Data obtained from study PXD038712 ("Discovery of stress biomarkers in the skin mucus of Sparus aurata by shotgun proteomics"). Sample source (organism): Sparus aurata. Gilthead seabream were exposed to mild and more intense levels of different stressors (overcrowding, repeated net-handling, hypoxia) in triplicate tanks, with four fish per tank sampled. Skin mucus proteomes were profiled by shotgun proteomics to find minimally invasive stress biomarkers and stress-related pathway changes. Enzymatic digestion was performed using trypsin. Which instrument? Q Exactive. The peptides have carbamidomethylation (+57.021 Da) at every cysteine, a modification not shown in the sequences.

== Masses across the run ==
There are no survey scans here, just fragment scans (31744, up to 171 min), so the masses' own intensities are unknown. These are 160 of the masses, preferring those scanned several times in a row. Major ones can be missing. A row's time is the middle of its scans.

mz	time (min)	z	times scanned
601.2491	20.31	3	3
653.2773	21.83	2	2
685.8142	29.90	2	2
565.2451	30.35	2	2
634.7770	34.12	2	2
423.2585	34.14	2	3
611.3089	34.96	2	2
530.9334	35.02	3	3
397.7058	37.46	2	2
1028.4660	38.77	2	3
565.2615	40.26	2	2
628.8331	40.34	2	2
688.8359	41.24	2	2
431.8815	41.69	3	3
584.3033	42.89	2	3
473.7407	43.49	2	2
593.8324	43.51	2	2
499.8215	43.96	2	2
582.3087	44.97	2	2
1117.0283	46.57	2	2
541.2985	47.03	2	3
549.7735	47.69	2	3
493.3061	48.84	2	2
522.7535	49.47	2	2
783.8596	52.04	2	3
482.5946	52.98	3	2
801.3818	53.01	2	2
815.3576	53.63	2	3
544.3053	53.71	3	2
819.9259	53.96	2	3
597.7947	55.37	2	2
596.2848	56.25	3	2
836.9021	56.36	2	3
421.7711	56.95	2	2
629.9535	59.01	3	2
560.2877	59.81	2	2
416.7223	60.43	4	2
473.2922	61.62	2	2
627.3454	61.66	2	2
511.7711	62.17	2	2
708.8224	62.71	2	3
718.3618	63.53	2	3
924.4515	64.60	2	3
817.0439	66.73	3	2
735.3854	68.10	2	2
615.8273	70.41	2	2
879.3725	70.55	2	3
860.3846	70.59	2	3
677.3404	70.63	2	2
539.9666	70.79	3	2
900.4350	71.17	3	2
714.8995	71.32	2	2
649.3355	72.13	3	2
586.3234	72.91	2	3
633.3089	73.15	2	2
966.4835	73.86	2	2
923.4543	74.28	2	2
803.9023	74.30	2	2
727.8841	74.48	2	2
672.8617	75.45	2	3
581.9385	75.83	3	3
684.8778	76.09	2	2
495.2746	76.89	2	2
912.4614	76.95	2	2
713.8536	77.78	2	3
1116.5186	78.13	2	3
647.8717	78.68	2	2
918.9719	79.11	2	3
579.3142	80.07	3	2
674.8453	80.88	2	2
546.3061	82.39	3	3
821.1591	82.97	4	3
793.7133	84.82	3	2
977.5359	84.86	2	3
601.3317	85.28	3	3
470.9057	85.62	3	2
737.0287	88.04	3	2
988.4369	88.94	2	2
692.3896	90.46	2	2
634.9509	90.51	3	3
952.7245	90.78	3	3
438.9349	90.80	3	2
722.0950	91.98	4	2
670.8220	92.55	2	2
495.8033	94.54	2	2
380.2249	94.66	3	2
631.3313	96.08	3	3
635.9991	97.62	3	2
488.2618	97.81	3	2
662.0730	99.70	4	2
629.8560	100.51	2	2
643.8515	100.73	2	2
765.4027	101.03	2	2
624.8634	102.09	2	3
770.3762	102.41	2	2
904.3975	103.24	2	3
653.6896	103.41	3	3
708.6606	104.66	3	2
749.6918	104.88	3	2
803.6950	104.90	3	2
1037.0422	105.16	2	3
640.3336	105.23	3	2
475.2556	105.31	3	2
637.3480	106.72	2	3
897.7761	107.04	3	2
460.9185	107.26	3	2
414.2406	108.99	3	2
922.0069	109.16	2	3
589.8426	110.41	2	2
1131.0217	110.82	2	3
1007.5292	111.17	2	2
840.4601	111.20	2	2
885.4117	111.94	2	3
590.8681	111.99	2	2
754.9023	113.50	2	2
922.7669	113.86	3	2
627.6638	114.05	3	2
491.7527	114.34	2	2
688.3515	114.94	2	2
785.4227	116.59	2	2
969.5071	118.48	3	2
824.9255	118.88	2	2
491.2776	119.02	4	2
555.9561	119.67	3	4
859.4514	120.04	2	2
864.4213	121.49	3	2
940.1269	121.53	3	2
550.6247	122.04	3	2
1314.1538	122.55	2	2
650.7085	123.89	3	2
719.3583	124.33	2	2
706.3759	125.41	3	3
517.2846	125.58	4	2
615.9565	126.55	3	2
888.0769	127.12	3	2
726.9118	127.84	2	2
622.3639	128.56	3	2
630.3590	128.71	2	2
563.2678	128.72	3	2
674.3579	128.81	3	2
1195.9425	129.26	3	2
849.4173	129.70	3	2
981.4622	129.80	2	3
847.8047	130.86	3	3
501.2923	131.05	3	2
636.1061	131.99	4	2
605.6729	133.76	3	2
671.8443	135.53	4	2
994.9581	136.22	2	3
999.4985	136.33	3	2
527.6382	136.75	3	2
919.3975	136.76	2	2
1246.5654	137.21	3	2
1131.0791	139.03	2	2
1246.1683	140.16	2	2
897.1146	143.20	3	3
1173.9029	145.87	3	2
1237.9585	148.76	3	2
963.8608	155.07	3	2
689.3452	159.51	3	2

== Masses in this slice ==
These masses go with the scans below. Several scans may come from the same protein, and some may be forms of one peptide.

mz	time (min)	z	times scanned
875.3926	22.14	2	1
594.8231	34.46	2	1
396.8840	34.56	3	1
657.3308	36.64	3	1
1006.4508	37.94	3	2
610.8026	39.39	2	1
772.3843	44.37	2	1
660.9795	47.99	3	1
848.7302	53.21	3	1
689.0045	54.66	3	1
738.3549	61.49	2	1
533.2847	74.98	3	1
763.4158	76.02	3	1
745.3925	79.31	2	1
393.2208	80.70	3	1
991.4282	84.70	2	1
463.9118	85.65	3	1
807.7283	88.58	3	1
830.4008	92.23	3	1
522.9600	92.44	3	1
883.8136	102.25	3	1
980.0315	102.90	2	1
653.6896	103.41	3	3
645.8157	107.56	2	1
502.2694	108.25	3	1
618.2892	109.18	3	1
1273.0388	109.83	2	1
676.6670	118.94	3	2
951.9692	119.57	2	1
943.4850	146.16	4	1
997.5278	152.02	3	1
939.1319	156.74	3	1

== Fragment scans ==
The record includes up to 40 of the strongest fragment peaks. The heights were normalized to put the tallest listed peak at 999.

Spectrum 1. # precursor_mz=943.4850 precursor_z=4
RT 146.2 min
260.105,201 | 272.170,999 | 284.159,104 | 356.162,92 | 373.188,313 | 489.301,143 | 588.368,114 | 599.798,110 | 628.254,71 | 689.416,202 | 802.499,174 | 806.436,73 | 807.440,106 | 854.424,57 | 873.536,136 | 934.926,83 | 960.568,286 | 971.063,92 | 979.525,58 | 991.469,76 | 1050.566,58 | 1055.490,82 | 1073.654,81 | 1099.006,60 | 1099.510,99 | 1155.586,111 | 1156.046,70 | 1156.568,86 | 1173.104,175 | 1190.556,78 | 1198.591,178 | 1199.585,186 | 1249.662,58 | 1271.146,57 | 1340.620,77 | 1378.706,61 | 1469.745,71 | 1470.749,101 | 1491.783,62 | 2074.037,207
Assigned peaks: y4+ 489.301, y5+ +V 588.368, y6+ +T 689.416, y7+ +L 802.499, y8+ +A 873.536, y9+ +S 960.568, y10+ +L 1073.654, b11+ 1198.591, b11++ 599.798, b19++ 1055.490, b20++ +S 1099.006, b22-NH3++ 1190.556, b25-H2O++ 1340.620, SVP internal 284.159, b20++ isotope 1099.510, b11+ isotope 1199.585
First choice: KKEPVGEDESVPEEAENLESLSAETLSALTVTQIK
Confidence in the match: 90%
Likely co-fragmented peptide: QMLLPEQSADLLLEAQAATGHIIDPR (3+), giving b2+ 260.105, y2+ 272.170, b3+ 373.188, y7+ 807.440, y9+ 979.525, y10+ 1050.566, y12+ 1249.662, y13+ 1378.706, y14+ 1491.783

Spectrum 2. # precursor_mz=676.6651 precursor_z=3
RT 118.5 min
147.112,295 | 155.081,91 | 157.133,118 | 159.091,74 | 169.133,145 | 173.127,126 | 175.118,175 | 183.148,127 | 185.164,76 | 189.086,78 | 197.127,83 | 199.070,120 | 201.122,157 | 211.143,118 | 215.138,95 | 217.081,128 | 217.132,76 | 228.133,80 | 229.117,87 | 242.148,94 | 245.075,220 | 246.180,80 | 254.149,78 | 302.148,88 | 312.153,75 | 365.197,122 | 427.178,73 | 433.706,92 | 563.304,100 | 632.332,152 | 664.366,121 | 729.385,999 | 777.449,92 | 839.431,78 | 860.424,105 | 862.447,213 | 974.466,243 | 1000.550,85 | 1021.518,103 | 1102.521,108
Assigned peaks: y1+ +R 175.118, y5+ 632.332, y6+ +P 729.385, y6++ 365.197, y7+ +M 860.424, y8+ +N 974.466, y9+ +Q 1102.521, b2+ +ED 245.075, a2+ 217.081, GP internal 155.081, PV-CO internal 169.133, PV internal 197.127, LQ internal 242.148, PVG internal 254.149, GPF internal 302.148
First choice: EDAPVGPFLQNMPSEQIR
Confidence in the match: 90%

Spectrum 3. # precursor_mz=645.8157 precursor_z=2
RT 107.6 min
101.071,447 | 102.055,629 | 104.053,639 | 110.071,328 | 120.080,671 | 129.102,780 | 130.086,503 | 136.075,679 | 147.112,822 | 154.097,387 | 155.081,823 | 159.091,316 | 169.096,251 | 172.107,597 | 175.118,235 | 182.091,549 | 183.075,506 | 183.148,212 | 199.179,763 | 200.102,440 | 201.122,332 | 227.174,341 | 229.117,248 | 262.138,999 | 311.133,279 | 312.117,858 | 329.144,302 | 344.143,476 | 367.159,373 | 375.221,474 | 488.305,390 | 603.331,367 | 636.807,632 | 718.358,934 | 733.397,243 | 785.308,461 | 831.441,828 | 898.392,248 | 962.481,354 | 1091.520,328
Assigned peaks: y1+ +K 147.112, y2+ +D 262.138, y3+ +L 375.221, y4+ +L 488.305, y5+ +D 603.331, y6+ +D 718.358, y7+ +L 831.441, y8+ +M 962.481, y9+ +E 1091.520, b2+ +QA 200.102, b3+ +E 329.144, y1-H2O+ 129.102, y1-NH3+ 130.086, b2-H2O+ 182.091, b2-NH3+ 183.075, b3-H2O+ 311.133, b3-NH3+ 312.117, b7-H2O+ 785.308, b8-H2O+ 898.392, a1+ 101.071, a2+ 172.107, parent-H2O++ 636.807, LL-CO internal 199.179, LD-CO internal 201.122, LL internal 227.174, LD internal 229.117, LDD internal 344.143, Imm-E 102.055, Imm-M 104.053
First choice: QAEMLDDLLDK
Confidence in the match: 99%

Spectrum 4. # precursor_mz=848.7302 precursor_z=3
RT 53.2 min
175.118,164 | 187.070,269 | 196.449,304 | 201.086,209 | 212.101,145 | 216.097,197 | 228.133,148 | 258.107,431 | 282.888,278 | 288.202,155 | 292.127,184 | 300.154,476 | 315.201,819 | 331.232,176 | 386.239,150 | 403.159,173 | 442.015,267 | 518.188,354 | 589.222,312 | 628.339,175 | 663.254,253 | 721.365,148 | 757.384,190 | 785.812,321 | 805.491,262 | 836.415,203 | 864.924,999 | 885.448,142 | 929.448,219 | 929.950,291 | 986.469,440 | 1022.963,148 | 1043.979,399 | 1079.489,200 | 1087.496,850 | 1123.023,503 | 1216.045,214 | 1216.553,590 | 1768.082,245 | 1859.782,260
Assigned peaks: y3+ +PAK 315.201, y4+ +A 386.239, y7+ +AGN 628.339, y8+ +E 757.384, y9+ +Q 885.448, y14++ 721.365, y16++ +TE 836.415, y17++ +G 864.924, y18++ +E 929.448, y19++ +N 986.469, y20++ +D 1043.979, y21++ +S 1087.496, y22++ +A 1123.023, y24++ +GE 1216.045, b3+ +LGE 300.154, b20++ 1022.963, GE internal 187.070, EA internal 201.086, QE internal 258.107, y18++ isotope 929.950, y24++ isotope 1216.553
First choice: LGEASDNEGTETDRLAQEAGNAPAK
Confidence in the match: 99%

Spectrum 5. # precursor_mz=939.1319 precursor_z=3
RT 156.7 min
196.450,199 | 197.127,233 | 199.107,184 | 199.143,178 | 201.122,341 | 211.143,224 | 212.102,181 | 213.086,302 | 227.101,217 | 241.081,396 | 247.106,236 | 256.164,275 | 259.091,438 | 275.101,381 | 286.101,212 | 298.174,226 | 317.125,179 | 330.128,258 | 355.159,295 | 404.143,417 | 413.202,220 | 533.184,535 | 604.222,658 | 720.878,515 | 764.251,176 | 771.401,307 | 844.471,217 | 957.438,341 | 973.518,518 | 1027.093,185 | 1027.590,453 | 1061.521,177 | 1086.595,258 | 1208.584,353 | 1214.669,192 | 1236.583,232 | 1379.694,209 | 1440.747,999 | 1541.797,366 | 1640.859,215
Assigned peaks: y8+ 844.471, y9+ +E 973.518, y10+ +I 1086.595, y13+ +PEQ 1440.747, y13++ 720.878, y14+ +T 1541.797, y14++ 771.401, y15+ +V 1640.859, b2+ +[Gln->pyro-Glu]-QY 275.101, b3+ +E 404.143, b4+ +E 533.184, b5+ +A 604.222, b6+ +C 764.251, a2+ 247.106, TP internal 199.107, VV internal 199.143, VT internal 201.122, PE internal 227.101, EE-H2O internal 241.081, VGV internal 256.164, EE internal 259.091, VTP internal 298.174, CGV internal 317.125, EEA internal 330.128, PEQ internal 355.159
First choice: [Gln->pyro-Glu]-QYEEACGVGVVVTPEQIEEAVEAVVK
Confidence in the match: 90%

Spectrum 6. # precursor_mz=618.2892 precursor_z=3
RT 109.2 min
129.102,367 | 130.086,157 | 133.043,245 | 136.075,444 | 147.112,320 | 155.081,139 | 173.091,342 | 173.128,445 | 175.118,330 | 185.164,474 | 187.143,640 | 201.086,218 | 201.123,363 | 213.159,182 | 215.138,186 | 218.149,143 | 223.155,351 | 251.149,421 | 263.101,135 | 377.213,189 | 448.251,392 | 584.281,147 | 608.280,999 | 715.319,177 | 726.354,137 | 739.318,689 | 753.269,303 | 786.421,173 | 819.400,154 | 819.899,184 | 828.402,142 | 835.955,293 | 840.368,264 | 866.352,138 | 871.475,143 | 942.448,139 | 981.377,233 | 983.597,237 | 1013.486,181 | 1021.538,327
Assigned peaks: y1+ +R 175.118, y3+ +TT 377.213, y4+ +A 448.251, y5+ +C 608.280, y6+ +M 739.318, y7+ +T 840.368, b2+ +AE 201.086, b5+ +FVH 584.281, b6+ +M 715.319, b7+ +L 828.402, b8+ +N 942.448, b9+ +A 1013.486, a2+ 173.091, Imm-C(cam) 133.043
First choice: AEFVHMLNATMCATTR
Confidence in the match: 99%

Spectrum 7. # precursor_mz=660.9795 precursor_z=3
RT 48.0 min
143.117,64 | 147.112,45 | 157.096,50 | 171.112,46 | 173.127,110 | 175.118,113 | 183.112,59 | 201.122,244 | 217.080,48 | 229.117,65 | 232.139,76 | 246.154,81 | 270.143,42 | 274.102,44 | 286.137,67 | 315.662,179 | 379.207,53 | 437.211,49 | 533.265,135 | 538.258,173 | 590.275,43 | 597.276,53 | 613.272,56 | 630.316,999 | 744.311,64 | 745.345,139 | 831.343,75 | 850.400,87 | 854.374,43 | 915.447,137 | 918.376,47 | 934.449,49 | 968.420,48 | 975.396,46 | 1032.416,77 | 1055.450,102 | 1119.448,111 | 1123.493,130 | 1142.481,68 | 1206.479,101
Assigned peaks: y1+ +R 175.118, y2+ +A 246.154, y5+ +GTE 533.265, y6+ +P 630.316, y6++ 315.662, y7+ +D 745.345, y9+ +GL 915.447, b2+ +DL 229.117, b4+ +AH 437.211, b5+ +T 538.258, b8+ +PSQ 850.400, b11+ +SEG 1123.493, a2+ 201.122, GL-CO internal 143.117, GL internal 171.112, SE internal 217.080, SEG internal 274.102, TPS internal 286.137
First choice: DLAHTPSQSEGLDPGTEAR
Confidence in the match: 99%
Likely co-fragmented peptide: ISSGGSSM[Oxidation]SMFGR (2+), giving y2+ 232.139, y3+ 379.207, y5+ 597.276, y6+ 744.311, y7+ 831.343, y8+ 918.376, y9+ 975.396, y10+ 1032.416, y11+ 1119.448, y12+ 1206.479

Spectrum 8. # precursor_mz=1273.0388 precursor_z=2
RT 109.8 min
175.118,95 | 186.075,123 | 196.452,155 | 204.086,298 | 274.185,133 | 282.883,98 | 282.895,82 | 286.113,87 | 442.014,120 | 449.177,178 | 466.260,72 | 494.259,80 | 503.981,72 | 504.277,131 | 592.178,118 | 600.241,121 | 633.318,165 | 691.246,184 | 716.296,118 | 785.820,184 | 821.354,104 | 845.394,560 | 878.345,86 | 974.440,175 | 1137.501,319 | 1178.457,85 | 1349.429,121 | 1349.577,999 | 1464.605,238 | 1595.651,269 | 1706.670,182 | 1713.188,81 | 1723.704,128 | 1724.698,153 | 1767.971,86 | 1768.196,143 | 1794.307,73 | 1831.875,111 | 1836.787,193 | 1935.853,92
Assigned peaks: no assignments
First choice: no confident match

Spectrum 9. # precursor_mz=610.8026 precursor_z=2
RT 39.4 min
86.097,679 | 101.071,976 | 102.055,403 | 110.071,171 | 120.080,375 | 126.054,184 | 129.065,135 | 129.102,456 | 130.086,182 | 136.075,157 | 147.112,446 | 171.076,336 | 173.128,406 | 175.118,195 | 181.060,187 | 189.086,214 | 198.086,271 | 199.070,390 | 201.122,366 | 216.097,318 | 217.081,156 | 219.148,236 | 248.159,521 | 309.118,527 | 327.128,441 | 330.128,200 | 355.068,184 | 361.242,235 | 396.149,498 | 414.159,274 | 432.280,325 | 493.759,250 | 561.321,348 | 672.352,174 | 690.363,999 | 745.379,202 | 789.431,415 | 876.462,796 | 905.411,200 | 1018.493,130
Assigned peaks: y1+ +K 147.112, y2+ +T 248.159, y3+ +L 361.242, y4+ +A 432.280, y5+ +E 561.321, y6+ +E 690.363, y7+ +V 789.431, y8+ +S 876.462, b2+ +ES 217.081, y1-H2O+ 129.102, y1-NH3+ 130.086, y6-H2O+ 672.352, y9-H2O++ 493.759, b2-H2O+ 199.070, b3-H2O+ 327.128, b4-H2O+ 414.159, a1+ 102.055, a2+ 189.086, SQ-H2O internal 198.086, SQ internal 216.097, EEA internal 330.128, Imm-L/I 86.097, Imm-Q 101.071
First choice: ESQSVEEALTK
Confidence in the match: 99%

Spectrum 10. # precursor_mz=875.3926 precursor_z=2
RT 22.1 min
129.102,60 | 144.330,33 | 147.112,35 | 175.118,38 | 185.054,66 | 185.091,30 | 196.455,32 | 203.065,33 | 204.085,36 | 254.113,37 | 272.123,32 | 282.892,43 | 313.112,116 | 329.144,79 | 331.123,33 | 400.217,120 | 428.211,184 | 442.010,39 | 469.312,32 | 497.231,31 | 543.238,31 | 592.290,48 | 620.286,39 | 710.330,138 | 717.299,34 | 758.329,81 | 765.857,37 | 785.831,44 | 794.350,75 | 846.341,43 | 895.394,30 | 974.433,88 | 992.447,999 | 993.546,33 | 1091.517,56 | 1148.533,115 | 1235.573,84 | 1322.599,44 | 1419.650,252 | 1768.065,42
Assigned peaks: y1+ +K 147.112, y5+ 620.286, y7+ +SS 794.350, y8+ +T 895.394, y9+ +P 992.447, y10+ +V 1091.517, y11+ +G 1148.533, y12+ +S 1235.573, y13+ +S 1322.599, y14+ +P 1419.650, y14++ 710.330, b2+ +DS 203.065, b3+ +Q 331.123, b8+ 758.329, y1-H2O+ 129.102, y9-H2O+ 974.433, b2-H2O+ 185.054, b3-H2O+ 313.112, PS internal 185.091, PSS-H2O internal 254.113, PSS internal 272.123, PSSG internal 329.144, PSSGV internal 428.211
First choice: DSQPSSGVPTSSSQEEK
Confidence in the match: 99%

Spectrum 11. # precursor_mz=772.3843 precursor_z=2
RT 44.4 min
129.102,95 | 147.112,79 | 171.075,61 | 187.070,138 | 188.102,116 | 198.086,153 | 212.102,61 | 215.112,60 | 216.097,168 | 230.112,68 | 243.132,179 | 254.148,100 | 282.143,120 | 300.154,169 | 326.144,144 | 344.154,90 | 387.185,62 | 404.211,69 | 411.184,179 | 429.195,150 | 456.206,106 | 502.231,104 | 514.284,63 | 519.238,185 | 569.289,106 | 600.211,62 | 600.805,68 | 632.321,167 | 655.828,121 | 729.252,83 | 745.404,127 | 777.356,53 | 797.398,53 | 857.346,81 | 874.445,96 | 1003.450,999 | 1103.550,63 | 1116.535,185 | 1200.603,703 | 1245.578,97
Assigned peaks: y1+ +K 147.112, y3+ +QE 404.211, y4+ +D 519.238, y5+ +I 632.321, y6+ +I 745.404, y7+ +E 874.445, y9+ +TQ 1103.550, y10+ +P 1200.603, y10++ 600.805, b2+ +NT 216.097, b3+ +Q 344.154, y1-H2O+ 129.102, y3-NH3+ 387.185, y11-H2O++ 655.828, b2-H2O+ 198.086, b3-H2O+ 326.144, a2+ 188.102, TQ-H2O internal 212.102, TQ internal 230.112, EI internal 243.132, PTQE internal 456.206, PTQEI internal 569.289
First choice: NTQPTQEIIDQEK
Confidence in the match: 99%
Likely co-fragmented peptide: EGLELPEDEEEKK (2+), giving b2+ 187.070, b3+ 300.154, b4+ 429.195, y6+ 777.356, y8+ 1003.450, y9+ 1116.535, y10+ 1245.578

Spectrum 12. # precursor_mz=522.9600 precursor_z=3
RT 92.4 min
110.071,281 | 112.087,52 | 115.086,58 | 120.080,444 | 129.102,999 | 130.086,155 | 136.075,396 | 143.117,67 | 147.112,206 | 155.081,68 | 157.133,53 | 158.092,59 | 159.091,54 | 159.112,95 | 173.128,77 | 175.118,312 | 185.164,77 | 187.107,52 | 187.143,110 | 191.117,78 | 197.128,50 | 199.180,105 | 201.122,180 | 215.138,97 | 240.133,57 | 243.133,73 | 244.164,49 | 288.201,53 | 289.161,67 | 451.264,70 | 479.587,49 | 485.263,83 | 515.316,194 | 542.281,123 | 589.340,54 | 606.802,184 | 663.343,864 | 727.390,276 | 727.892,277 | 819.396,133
Assigned peaks: y1+ +R 175.118, y2+ +L 288.201, y3+ +Y 451.264, y8++ 542.281, y9++ +E 606.802, y10++ +L 663.343, y11+++ +K 485.263, y1-NH3+ 158.092, LE-CO internal 215.138, LE internal 243.133, Imm-R-NH3 112.087, Imm-F 120.080, Imm-Y 136.075
First choice: IKLEAERFEYLR
Confidence in the match: 99%

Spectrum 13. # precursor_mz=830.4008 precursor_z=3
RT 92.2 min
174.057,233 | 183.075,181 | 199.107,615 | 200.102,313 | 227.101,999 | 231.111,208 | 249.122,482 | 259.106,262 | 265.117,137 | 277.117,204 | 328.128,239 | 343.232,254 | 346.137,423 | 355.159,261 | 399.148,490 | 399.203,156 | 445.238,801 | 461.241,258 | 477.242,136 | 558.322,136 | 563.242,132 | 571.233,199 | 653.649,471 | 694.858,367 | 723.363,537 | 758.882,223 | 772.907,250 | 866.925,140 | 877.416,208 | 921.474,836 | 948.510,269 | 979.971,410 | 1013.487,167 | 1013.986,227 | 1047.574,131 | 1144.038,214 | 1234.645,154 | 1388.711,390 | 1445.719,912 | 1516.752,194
Assigned peaks: y3+ +PVK 343.232, y8+ 948.510, y9+ +V 1047.574, y13+ 1445.719, y13++ 723.363, y14+ +A 1516.752, y14++ 758.882, y19++ 1013.487, b2+ +EF 277.117, b2-H2O+ 259.106, b3-H2O+ 346.137, a2+ 249.122, PDGE internal 399.148, y19++ isotope 1013.986
First choice: EFSVTGSTYAPDGEVFQDSKPVK via the M+1 peak
Confidence in the match: 90%

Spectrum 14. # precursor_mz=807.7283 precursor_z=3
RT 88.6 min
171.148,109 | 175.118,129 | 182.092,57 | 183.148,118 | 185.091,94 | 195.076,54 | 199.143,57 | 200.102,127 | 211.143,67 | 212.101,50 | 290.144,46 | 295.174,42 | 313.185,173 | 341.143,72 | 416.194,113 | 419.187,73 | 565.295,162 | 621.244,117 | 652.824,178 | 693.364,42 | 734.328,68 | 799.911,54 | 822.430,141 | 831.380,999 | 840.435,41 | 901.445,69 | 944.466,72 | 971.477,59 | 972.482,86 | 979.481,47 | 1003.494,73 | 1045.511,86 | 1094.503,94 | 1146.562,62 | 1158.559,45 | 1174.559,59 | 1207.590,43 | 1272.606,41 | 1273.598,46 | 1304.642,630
Assigned peaks: y1+ +R 175.118, y2+ +D 290.144, y3+ +E 419.187, y5+ +SD 621.244, y6+ +I 734.328, y7+ +P 831.380, y7++ 416.194, y8+ +L 944.466, y9+ +T 1045.511, y10+ +T 1146.562, b2+ +VV 199.143, b3+ +N 313.185, b7+ 693.364, b8+ +F 840.435, b9+ +Y 1003.494, b11+ +NG 1174.559, b3-H2O+ 295.174, b8-H2O+ 822.430, a2+ 171.148, LP-CO internal 183.148, LP internal 211.143
First choice: VVNAAHTFYNGTTTLPISDEDR
Confidence in the match: 99%

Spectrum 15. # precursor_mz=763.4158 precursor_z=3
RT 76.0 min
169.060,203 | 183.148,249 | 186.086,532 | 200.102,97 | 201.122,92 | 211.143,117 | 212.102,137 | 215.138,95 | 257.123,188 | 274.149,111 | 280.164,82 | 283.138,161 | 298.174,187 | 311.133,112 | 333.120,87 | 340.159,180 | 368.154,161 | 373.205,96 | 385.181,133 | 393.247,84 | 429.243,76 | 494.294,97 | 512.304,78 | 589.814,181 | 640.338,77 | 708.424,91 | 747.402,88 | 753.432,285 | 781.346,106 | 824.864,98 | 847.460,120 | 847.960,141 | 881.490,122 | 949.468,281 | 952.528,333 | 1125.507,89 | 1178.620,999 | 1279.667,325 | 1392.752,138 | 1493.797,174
Assigned peaks: y4+ 429.243, y7+ +PAR 753.432, y8+ +Q 881.490, y11+ +PAE 1178.620, y11++ 589.814, y12+ +T 1279.667, y12++ 640.338, y13+ +L 1392.752, y14+ +T 1493.797, y14++ 747.402, y16++ +SL 847.460, y18++ +PI 952.528, b2+ +GQ 186.086, b3+ +A 257.123, b5+ +GA 385.181, b2-NH3+ 169.060, b5-NH3+ 368.154, PI-CO internal 183.148, QA internal 200.102, IS internal 201.122, PI internal 211.143, LT internal 215.138, PIS-H2O internal 280.164, PQG internal 283.138, PIS internal 298.174, PISLT internal 512.304, y16++ isotope 847.960
First choice: GQAGAPISLTLTPAEQPARPQGK
Confidence in the match: 99%

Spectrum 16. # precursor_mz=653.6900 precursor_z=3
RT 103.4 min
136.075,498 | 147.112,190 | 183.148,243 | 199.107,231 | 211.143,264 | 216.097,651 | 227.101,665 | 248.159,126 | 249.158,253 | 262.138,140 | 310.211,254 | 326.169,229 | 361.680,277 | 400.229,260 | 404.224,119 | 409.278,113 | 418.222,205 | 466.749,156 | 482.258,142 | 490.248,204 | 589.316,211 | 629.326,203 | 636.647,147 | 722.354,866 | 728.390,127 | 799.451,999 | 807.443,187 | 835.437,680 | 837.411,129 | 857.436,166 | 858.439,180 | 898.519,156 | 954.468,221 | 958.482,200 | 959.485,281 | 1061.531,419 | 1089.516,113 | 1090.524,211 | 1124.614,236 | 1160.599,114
Assigned peaks: y1+ +K 147.112, y2+ +D 262.138, y4+ +VE 490.248, y5+ +V 589.316, y7+ +PL 799.451, y7++ 400.229, y8+ +V 898.519, y10+ +PE 1124.614, b6+ 722.354, b6++ 361.680, b7+ +I 835.437, b7++ 418.222, b8++ +P 466.749, b9+ +E 1061.531, b10+ +V 1160.599, b11++ +P 629.326, a7+ 807.443, IP-CO internal 183.148, PE-CO internal 199.107, IP internal 211.143, PE internal 227.101, VPL internal 310.211, PEV internal 326.169, VPLV internal 409.278
First choice: GHRIEEIPEVPLVVEDK
Confidence in the match: 99%
Likely co-fragmented peptide: TNMTEVFSFTK (2+), giving b2+ 216.097, y2+ 248.159, y4+ 482.258, y6+ 728.390, y7+ 857.436, y8+ 958.482, y9+ 1089.516

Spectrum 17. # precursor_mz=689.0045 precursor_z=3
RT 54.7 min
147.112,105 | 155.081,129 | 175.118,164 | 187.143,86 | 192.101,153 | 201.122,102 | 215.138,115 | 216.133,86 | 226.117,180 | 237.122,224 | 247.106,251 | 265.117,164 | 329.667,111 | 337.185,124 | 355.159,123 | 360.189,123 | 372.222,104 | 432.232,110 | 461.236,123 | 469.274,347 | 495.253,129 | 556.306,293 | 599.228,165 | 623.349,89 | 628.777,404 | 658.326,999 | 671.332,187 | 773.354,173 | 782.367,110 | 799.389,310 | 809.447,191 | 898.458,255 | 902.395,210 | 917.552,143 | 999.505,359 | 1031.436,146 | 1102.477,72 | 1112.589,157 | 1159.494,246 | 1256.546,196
Assigned peaks: y1+ +R 175.118, y3+ +AW 432.232, y5+ +PE 658.326, y5++ 329.667, y6+ +D 773.354, y7+ +E 902.395, y8+ +E 1031.436, y9+ +A 1102.477, y10+ +G 1159.494, y11+ +P 1256.546, y11++ 628.777, b9+ 809.447, APG internal 226.117, PPAA internal 337.185, PGAE internal 355.159, PPAASA internal 495.253, PGAEED internal 599.228
First choice: VSKPPAASAPGAEEDPEAWR
Confidence in the match: 90%

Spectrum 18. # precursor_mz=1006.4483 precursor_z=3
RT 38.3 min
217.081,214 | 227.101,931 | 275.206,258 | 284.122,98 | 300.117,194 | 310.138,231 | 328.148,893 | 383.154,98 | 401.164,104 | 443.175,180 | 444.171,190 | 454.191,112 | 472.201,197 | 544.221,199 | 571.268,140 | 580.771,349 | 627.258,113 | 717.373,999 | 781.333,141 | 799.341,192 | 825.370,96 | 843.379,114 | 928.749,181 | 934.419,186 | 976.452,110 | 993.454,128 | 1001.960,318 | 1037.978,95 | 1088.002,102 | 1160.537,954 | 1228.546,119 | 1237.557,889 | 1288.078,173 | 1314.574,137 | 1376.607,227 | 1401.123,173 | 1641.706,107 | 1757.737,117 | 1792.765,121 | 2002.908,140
Assigned peaks: y2+ +KK 275.206, y6+ 717.373, y9+ +SGD 976.452, y11+ +PS 1160.537, y11++ 580.771, y13+ +SE 1376.607, y17+ 1792.765, y19+ +PI 2002.908, y19++ 1001.960, y21++ +TA 1088.002, y24++ +PSD 1237.557, y25++ +T 1288.078, y27++ +PE 1401.123, y27+++ 934.419, b2+ +SE 217.081, b4+ +PE 443.175, b5+ +T 544.221, b16+ 1641.706, y24-H2O++ 1228.546, EP internal 227.101, PSD internal 300.117, PET-H2O internal 310.138, PET internal 328.148, TPSD internal 401.164, PSSGD internal 444.171, PSDTA internal 472.201, PETDK internal 571.268, PETPSD internal 627.258
First choice: SEPETPSDTAPISNSQSEPSSGDPETDKK
Confidence in the match: 90%

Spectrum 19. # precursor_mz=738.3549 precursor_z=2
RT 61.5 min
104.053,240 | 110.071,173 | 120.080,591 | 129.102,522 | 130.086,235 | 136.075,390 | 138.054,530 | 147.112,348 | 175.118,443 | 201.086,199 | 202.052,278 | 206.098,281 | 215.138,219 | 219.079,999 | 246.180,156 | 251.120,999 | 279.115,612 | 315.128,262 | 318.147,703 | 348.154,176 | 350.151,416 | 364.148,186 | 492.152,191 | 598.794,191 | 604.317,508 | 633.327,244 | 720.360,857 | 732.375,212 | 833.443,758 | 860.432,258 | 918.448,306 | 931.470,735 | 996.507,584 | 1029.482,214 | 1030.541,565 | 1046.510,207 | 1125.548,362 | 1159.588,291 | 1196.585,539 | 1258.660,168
Assigned peaks: y1+ +R 175.118, y5+ 633.327, y6+ +S 720.360, y7+ +L 833.443, y8+ +Y 996.507, y9+ +E 1125.548, y10+ +A 1196.585, y10++ 598.794, b2+ +MF 279.115, b3+ +A 350.151, a2+ 251.120, AE internal 201.086, FAE internal 348.154, AEY internal 364.148, Imm-M 104.053, Imm-F 120.080, Imm-Y 136.075
First choice: MFAEYLSSENKR via the M+1 peak
Confidence in the match: 99%

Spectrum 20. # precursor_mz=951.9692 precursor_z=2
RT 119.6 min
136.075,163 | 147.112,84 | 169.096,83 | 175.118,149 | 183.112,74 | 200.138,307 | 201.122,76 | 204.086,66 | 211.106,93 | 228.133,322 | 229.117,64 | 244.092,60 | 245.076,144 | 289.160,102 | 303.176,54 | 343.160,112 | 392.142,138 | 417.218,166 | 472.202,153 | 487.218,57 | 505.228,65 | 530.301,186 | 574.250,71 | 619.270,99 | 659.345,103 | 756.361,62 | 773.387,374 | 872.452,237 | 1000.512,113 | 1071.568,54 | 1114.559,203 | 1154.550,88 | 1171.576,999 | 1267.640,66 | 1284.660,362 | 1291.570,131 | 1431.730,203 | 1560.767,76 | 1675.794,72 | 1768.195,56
Assigned peaks: y1+ +R 175.118, y2+ +N 289.160, y3+ +Q 417.218, y4+ +L 530.301, y5+ +E 659.345, y6+ +N 773.387, y7+ +V 872.452, y8+ +Q 1000.512, y9+ +N 1114.559, y10+ +G 1171.576, y11+ +L 1284.660, y12+ +F 1431.730, y13+ +E 1560.767, y14+ +D 1675.794, b2+ +NL 228.133, b3+ +D 343.160, b4+ +E 472.202, b5+ +F 619.270, y6-NH3+ 756.361, y10-NH3+ 1154.550, y11-NH3+ 1267.640, b2-NH3+ 211.106, a2+ 200.138, LD-CO internal 201.122, LD internal 229.117, NE internal 244.092, DE internal 245.076, DEF internal 392.142, LDEF internal 505.228
First choice: NLDEFLGNQVNELQNR
Confidence in the match: 99%

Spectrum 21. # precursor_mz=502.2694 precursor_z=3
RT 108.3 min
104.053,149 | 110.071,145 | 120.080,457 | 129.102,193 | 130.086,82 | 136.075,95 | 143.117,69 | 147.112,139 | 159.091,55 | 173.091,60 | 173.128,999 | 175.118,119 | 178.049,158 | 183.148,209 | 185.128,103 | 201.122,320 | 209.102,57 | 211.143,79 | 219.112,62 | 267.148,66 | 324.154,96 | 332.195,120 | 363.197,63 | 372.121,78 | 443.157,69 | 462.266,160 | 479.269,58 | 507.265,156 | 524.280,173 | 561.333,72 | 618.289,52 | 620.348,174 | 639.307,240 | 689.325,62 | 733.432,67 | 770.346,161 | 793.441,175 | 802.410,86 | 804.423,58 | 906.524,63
Assigned peaks: y1+ +K 147.112, y5+ 561.333, b6+ 802.410, y1-H2O+ 129.102, y1-NH3+ 130.086, y2-NH3+ 201.122, Imm-M 104.053, Imm-H 110.071, Imm-Y 136.075
First choice: HYVM[Oxidation]VRAATEIAK
Confidence in the match: 60%

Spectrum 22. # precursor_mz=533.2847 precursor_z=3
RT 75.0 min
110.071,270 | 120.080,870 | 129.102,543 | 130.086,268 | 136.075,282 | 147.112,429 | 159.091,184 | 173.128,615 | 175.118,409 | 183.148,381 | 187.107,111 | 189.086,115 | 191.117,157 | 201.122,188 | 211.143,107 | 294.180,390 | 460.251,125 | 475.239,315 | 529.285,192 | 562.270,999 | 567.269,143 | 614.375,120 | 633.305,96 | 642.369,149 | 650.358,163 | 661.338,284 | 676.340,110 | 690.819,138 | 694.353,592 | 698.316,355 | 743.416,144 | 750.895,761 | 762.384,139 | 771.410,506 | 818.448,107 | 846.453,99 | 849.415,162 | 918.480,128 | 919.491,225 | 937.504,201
Assigned peaks: y1+ +R 175.118, y4+ +GGW 475.239, y5+ +S 562.270, y6+ +V 661.338, y7+ +T 762.384, y8+ +S 849.415, y13++ 694.353, y14++ +L 750.895, b2+ +PL 211.143, b6+ 650.358, b9+ +VST 937.504, b8-H2O+ 818.448, b9-H2O+ 919.491, b9-H2O++ 460.251, a2+ 183.148, TV-CO internal 173.128, VS internal 187.107, ST internal 189.086, TV internal 201.122, Imm-W 159.091
First choice: PLGRPEVSTVSGGWR
Confidence in the match: 99%

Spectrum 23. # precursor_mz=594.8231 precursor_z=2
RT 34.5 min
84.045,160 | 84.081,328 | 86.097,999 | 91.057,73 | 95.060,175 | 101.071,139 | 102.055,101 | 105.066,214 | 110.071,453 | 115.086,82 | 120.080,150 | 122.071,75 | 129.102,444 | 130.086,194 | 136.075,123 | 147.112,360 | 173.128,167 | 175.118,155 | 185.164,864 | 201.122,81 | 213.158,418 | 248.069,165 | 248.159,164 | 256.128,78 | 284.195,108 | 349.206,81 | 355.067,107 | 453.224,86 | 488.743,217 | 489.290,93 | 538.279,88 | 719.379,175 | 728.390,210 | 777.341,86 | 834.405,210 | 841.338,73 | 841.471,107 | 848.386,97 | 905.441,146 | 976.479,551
Assigned peaks: y1+ +K 147.112, y3+ +WR 489.290, y5+ +TE 719.379, y6+ +D 834.405, y7+ +A 905.441, y7++ 453.224, y8+ +A 976.479, y8++ 488.743, y9++ +V 538.279, b2+ +LV 213.158, b3+ +A 284.195, y1-H2O+ 129.102, y1-NH3+ 130.086, a2+ 185.164, Imm-E-H2O 84.045, Imm-K-NH3 84.081, Imm-L/I 86.097, Imm-E 102.055
First choice: LVAADTEWRK
Confidence in the match: 99%

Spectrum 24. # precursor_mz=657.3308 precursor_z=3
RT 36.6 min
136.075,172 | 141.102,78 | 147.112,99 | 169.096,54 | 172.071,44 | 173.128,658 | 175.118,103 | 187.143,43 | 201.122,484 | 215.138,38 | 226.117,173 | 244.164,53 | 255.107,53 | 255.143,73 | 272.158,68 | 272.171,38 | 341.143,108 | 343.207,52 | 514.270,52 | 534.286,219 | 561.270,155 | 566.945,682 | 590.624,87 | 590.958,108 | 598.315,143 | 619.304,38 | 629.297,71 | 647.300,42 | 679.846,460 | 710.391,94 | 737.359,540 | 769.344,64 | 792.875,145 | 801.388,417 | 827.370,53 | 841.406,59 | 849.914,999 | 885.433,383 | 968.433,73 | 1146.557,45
Assigned peaks: y1+ +R 175.118, y2+ +P 272.171, y3+ +A 343.207, y6+ +GGG 514.270, y8+ +PV 710.391, y12++ 534.286, y13++ +Q 598.315, y14++ +Y 679.846, y15++ +D 737.359, y16++ +Q 801.388, y17+++ +P 566.945, y18++ +A 885.433, y18+++ 590.624, b2+ +SI 201.122, b3+ +A 272.158, b18++ 849.914, y2-NH3+ 255.143, y16-NH3++ 792.875, a2+ 173.128, a3+ 244.164, AP-CO internal 141.102, AP internal 169.096, GGG internal 172.071, PQ internal 226.117, PQD internal 341.143, Imm-Y 136.075, y18+++ isotope 590.958
First choice: SIAPQDYQGGSRPVGGGAPR
Confidence in the match: 99%

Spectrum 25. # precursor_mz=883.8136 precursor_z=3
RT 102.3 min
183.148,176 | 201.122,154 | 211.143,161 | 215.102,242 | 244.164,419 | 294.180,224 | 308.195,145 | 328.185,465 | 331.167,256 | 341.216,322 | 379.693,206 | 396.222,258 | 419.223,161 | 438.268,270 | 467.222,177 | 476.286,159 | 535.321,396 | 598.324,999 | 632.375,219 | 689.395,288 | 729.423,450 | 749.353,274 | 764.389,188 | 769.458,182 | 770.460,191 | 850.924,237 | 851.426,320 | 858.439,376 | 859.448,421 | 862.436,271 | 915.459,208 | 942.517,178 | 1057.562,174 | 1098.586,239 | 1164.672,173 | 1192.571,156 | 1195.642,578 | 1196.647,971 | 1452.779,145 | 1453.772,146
Assigned peaks: y2+ +PK 244.164, y3+ +P 341.216, y4+ +P 438.268, y5+ +P 535.321, y6+ +P 632.375, y7+ +P 729.423, y11+ 1098.586, y12+ +P 1195.642, y12++ 598.324, y19++ 942.517, b8+ 764.389, b11+ +PPV 1057.562, b15+ 1452.779, PPV internal 294.180, PPL internal 308.195, PLGQ internal 396.222, PPASN internal 467.222, PPLPA internal 476.286, y12+ isotope 1196.647, b15+ isotope 1453.772
First choice: SSNPPLPAPPVPLGQPPASNPPPPPPK via the M+2 peak
Confidence in the match: 90%

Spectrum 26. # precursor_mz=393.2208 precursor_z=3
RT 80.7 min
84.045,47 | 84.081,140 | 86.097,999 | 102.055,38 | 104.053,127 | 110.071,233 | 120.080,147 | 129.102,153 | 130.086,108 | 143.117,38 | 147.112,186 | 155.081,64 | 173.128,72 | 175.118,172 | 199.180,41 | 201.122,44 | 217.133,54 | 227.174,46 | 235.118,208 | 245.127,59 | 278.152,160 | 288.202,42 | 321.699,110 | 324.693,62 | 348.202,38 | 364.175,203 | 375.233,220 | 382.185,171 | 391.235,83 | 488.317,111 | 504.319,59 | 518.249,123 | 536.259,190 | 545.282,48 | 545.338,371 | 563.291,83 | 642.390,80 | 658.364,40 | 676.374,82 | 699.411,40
Assigned peaks: y1+ +R 175.118, y2+ +I 288.202, y3+ +S 375.233, y4+ +L 488.317, y5+ +G 545.338, y6+ +P 642.390, y6++ 321.699, y7+ +G 699.411, b2+ +HP 235.118, b3+ +F 382.185, b5+ +PG 536.259, b3-H2O+ 364.175, b5-H2O+ 518.249, PG internal 155.081, LS-CO internal 173.128, LS internal 201.122, PF-CO internal 217.133, PF internal 245.127, Imm-L/I 86.097, Imm-H 110.071, Imm-F 120.080
First choice: HPFPGPGLSIR
Confidence in the match: 99%

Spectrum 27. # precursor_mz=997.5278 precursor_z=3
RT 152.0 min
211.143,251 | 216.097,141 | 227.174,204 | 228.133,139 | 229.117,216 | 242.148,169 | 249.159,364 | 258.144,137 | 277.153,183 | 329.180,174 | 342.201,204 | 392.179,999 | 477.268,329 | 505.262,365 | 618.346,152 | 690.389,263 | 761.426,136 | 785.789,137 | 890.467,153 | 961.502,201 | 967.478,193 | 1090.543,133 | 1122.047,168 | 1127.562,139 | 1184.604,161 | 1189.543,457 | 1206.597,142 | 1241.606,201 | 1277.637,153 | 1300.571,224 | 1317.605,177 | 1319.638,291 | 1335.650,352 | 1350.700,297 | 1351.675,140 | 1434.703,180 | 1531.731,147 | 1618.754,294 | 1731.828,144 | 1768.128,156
Assigned peaks: no assignments
First choice: unknown

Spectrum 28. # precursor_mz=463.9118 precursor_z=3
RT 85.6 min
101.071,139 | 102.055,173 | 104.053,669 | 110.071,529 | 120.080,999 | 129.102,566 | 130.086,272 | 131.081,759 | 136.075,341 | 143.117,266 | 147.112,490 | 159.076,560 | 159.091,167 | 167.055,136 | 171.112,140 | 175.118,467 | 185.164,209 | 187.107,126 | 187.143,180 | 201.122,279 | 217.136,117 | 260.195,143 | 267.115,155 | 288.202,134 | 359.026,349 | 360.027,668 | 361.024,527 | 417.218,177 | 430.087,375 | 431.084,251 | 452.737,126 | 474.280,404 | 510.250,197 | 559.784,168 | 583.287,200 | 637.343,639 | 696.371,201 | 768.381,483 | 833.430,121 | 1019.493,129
Assigned peaks: y1+ +K 147.112, y2+ +L 260.195, y4+ +YC 583.287, y5+ +L 696.371, y6+ +H 833.430, y6++ 417.218, y7++ +A 452.737, y8+ +D 1019.493, y8++ 510.250, y9++ +V 559.784, b2+ +TG 159.076, y1-H2O+ 129.102, y1-NH3+ 130.086, a2+ 131.081, Imm-H 110.071, Imm-Y 136.075
First choice: TGLVDAHLYCLK
Confidence in the match: 99%

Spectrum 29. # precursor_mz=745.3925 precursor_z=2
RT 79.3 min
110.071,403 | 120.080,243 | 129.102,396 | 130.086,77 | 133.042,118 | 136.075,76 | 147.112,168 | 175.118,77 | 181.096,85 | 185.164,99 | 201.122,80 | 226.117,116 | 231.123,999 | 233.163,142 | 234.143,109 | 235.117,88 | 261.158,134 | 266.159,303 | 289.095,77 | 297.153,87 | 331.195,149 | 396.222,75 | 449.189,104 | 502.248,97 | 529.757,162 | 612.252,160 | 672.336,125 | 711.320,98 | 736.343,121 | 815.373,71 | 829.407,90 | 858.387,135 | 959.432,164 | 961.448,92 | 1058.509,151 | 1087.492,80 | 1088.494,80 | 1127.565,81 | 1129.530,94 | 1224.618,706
Assigned peaks: y1+ +K 147.112, y2+ +S 234.143, y7+ 829.407, y11+ 1127.565, y12+ +P 1224.618, b2+ +KH 266.159, b13++ 672.336, y1-H2O+ 129.102, y1-NH3+ 130.086, PGA internal 226.117, PGAA internal 297.153, PGAAV internal 396.222, Imm-H 110.071, Imm-F 120.080
First choice: KHPGAAVAFTEFSK
Confidence in the match: 90%

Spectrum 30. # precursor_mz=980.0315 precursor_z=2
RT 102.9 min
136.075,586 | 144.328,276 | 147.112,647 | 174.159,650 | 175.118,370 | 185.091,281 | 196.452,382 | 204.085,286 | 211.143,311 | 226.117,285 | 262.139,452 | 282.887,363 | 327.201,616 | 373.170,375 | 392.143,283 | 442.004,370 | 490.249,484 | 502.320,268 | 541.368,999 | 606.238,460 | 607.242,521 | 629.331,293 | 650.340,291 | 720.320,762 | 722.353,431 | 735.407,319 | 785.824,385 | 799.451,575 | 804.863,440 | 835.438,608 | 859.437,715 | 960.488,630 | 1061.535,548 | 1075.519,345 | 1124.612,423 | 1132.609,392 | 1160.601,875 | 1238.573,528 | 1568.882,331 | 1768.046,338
Same neutral mass as scan 16, at another charge. Recurring here: scan 16's b9+, b10+, b11++, y1+, y2+, y4+, y7+ and y10+.
Assigned peaks: y1+ +K 147.112, y2+ +D 262.139, y4+ +VE 490.249, y7+ +PLV 799.451, y10+ +PEV 1124.612, b6+ 722.353, b7+ +I 835.438, b9+ +PE 1061.535, b10+ +V 1160.601, b11++ +P 629.331, b13++ +LV 735.407, b14+ +V 1568.882, y3-H2O+ 373.170, a10+ 1132.609
First choice: GHRIEEIPEVPLVVEDK
Confidence in the match: 99%

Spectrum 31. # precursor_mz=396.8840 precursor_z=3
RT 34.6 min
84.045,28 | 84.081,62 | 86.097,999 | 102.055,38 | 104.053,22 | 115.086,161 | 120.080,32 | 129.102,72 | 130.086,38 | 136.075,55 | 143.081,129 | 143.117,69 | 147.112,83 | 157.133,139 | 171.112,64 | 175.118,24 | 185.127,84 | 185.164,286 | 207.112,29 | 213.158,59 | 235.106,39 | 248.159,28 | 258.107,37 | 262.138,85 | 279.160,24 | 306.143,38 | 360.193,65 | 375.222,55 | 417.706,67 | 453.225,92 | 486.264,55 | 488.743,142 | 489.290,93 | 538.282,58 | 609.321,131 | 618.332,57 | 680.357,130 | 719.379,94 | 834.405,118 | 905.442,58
The same neutral mass as scan 23, in a different charge state and at about the same time. Shared peaks include scan 23's y1+, y3+, y5+, y6+, y7+, y7++, y8++ and y9++.
Assigned peaks: y1+ +K 147.112, y3+ +WR 489.290, y4+ +E 618.332, y5+ +T 719.379, y5++ 360.193, y6+ +D 834.405, y6++ 417.706, y7+ +A 905.442, y7++ 453.225, y8++ +A 488.743, y9++ +V 538.282, b2+ +LV 213.158, y1-H2O+ 129.102, y1-NH3+ 130.086, a2+ 185.164, AA-CO internal 115.086, AA internal 143.081, VA-CO internal 143.117, VA internal 171.112, AAD internal 258.107, Imm-E-H2O 84.045, Imm-K-NH3 84.081, Imm-L/I 86.097, Imm-E 102.055
First choice: LVAADTEWRK
Confidence in the match: 99%

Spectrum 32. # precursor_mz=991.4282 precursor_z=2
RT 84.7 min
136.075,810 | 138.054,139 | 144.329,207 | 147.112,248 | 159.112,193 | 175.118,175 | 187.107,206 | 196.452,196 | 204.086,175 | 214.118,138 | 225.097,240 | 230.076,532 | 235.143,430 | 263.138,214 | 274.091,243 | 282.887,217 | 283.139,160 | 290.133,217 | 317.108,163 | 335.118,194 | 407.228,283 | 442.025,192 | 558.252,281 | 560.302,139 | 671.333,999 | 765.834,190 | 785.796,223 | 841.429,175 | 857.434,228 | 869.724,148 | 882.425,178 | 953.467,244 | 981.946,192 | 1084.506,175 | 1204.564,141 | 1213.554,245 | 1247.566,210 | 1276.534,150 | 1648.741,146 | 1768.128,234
Assigned peaks: y3+ +NDS 335.118, b5+ 558.252, b6+ +L 671.333, b8+ +PN 882.425, b9+ +A 953.467, b10+ +M 1084.506, b11+ +E 1213.554, y3-H2O+ 317.108, b14-H2O++ 765.834, PNA internal 283.139
First choice: KQEGDLPNAMETM[Oxidation]SVNDS
Confidence in the match: 90%

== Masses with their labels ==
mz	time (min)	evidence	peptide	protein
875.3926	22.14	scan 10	DSQPSSGVPTSSSQEEK	PRRC2C
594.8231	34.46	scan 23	LVAADTEWRK	SARS1
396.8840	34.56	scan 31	LVAADTEWRK	SARS1
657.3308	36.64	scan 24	SIAPQDYQGGSRPVGGGAPR	PRRC2C
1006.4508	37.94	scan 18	SEPETPSDTAPISNSQSEPSSGDPETDKK	EIF2A
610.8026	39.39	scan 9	ESQSVEEALTK	GMPS
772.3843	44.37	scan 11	NTQPTQEIIDQEK	tmsb1
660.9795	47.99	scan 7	DLAHTPSQSEGLDPGTEAR	CCNK
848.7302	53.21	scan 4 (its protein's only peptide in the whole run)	LGEASDNEGTETDRLAQEAGNAPAK	CEP170B (rests on one peptide)
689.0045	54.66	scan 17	VSKPPAASAPGAEEDPEAWR	PRRC2C
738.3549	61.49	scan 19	MFAEYLSSENKR via the M+1 peak	COPE
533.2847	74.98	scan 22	PLGRPEVSTVSGGWR	EIF3A
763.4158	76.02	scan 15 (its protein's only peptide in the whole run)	GQAGAPISLTLTPAEQPARPQGK	RABL6 (rests on one peptide)
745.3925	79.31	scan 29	KHPGAAVAFTEFSK	HMGB2
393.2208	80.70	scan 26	HPFPGPGLSIR	GMPS
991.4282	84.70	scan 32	KQEGDLPNAMETM[Oxidation]SVNDS	SARS1
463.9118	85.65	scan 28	TGLVDAHLYCLK	EIF2B3
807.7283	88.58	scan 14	VVNAAHTFYNGTTTLPISDEDR	GMPS
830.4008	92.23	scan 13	EFSVTGSTYAPDGEVFQDSKPVK via the M+1 peak	-
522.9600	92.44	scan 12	IKLEAERFEYLR	SARS1
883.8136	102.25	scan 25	SSNPPLPAPPVPLGQPPASNPPPPPPK via the M+2 peak	CCNK
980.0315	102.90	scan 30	GHRIEEIPEVPLVVEDK	RPL4
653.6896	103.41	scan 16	GHRIEEIPEVPLVVEDK	RPL4
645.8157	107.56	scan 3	QAEMLDDLLDK	AK2
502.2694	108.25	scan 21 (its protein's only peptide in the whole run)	HYVM[Oxidation]VRAATEIAK (uncertain)	TLE3, if the peptide is right (rests on one peptide)
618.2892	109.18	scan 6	AEFVHMLNATMCATTR	SARS1
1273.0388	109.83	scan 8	unassigned	-
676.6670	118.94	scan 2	EDAPVGPFLQNMPSEQIR	EIF3A
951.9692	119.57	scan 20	NLDEFLGNQVNELQNR	myo9b
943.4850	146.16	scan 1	KKEPVGEDESVPEEAENLESLSAETLSALTVTQIK	SARS1
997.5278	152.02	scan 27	unassigned	-
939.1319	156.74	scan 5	[Gln->pyro-Glu]-QYEEACGVGVVVTPEQIEEAVEAVVK	QARS1

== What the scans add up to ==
- Scans 1, 6, 12, 23, 31 and 32: 5 peptides of Serine--tRNA ligase, cytoplasmic (SARS1, A0A671UBC4). These scans cover residues 78-87, 112-146, 164-175, 462-477 and 536-553 of its 553 residues.
- Scans 2 and 22: 2 peptides of Eukaryotic translation initiation factor 3 subunit A (EIF3A, A0A671XTV4). These scans cover residues 503-520 and 1063-1077 of its 1231 residues.
- Scans 7 and 25: 2 peptides of Cyclin-K (CCNK, A0A671V1P5). These scans cover residues 46-64 and 291-317 of its 549 residues.
- Scans 9, 14 and 26: 3 peptides of GMP synthase [glutamine-hydrolyzing] (GMPS, A0A671YAN0). These scans cover residues 276-286, 293-314 and 433-443 of its 690 residues.
- Scans 10, 17 and 24: 3 peptides of Proline rich coiled-coil 2C (PRRC2C, A0A671UYW5). These scans cover residues 431-470 and 1137-1153 of its 2856 residues.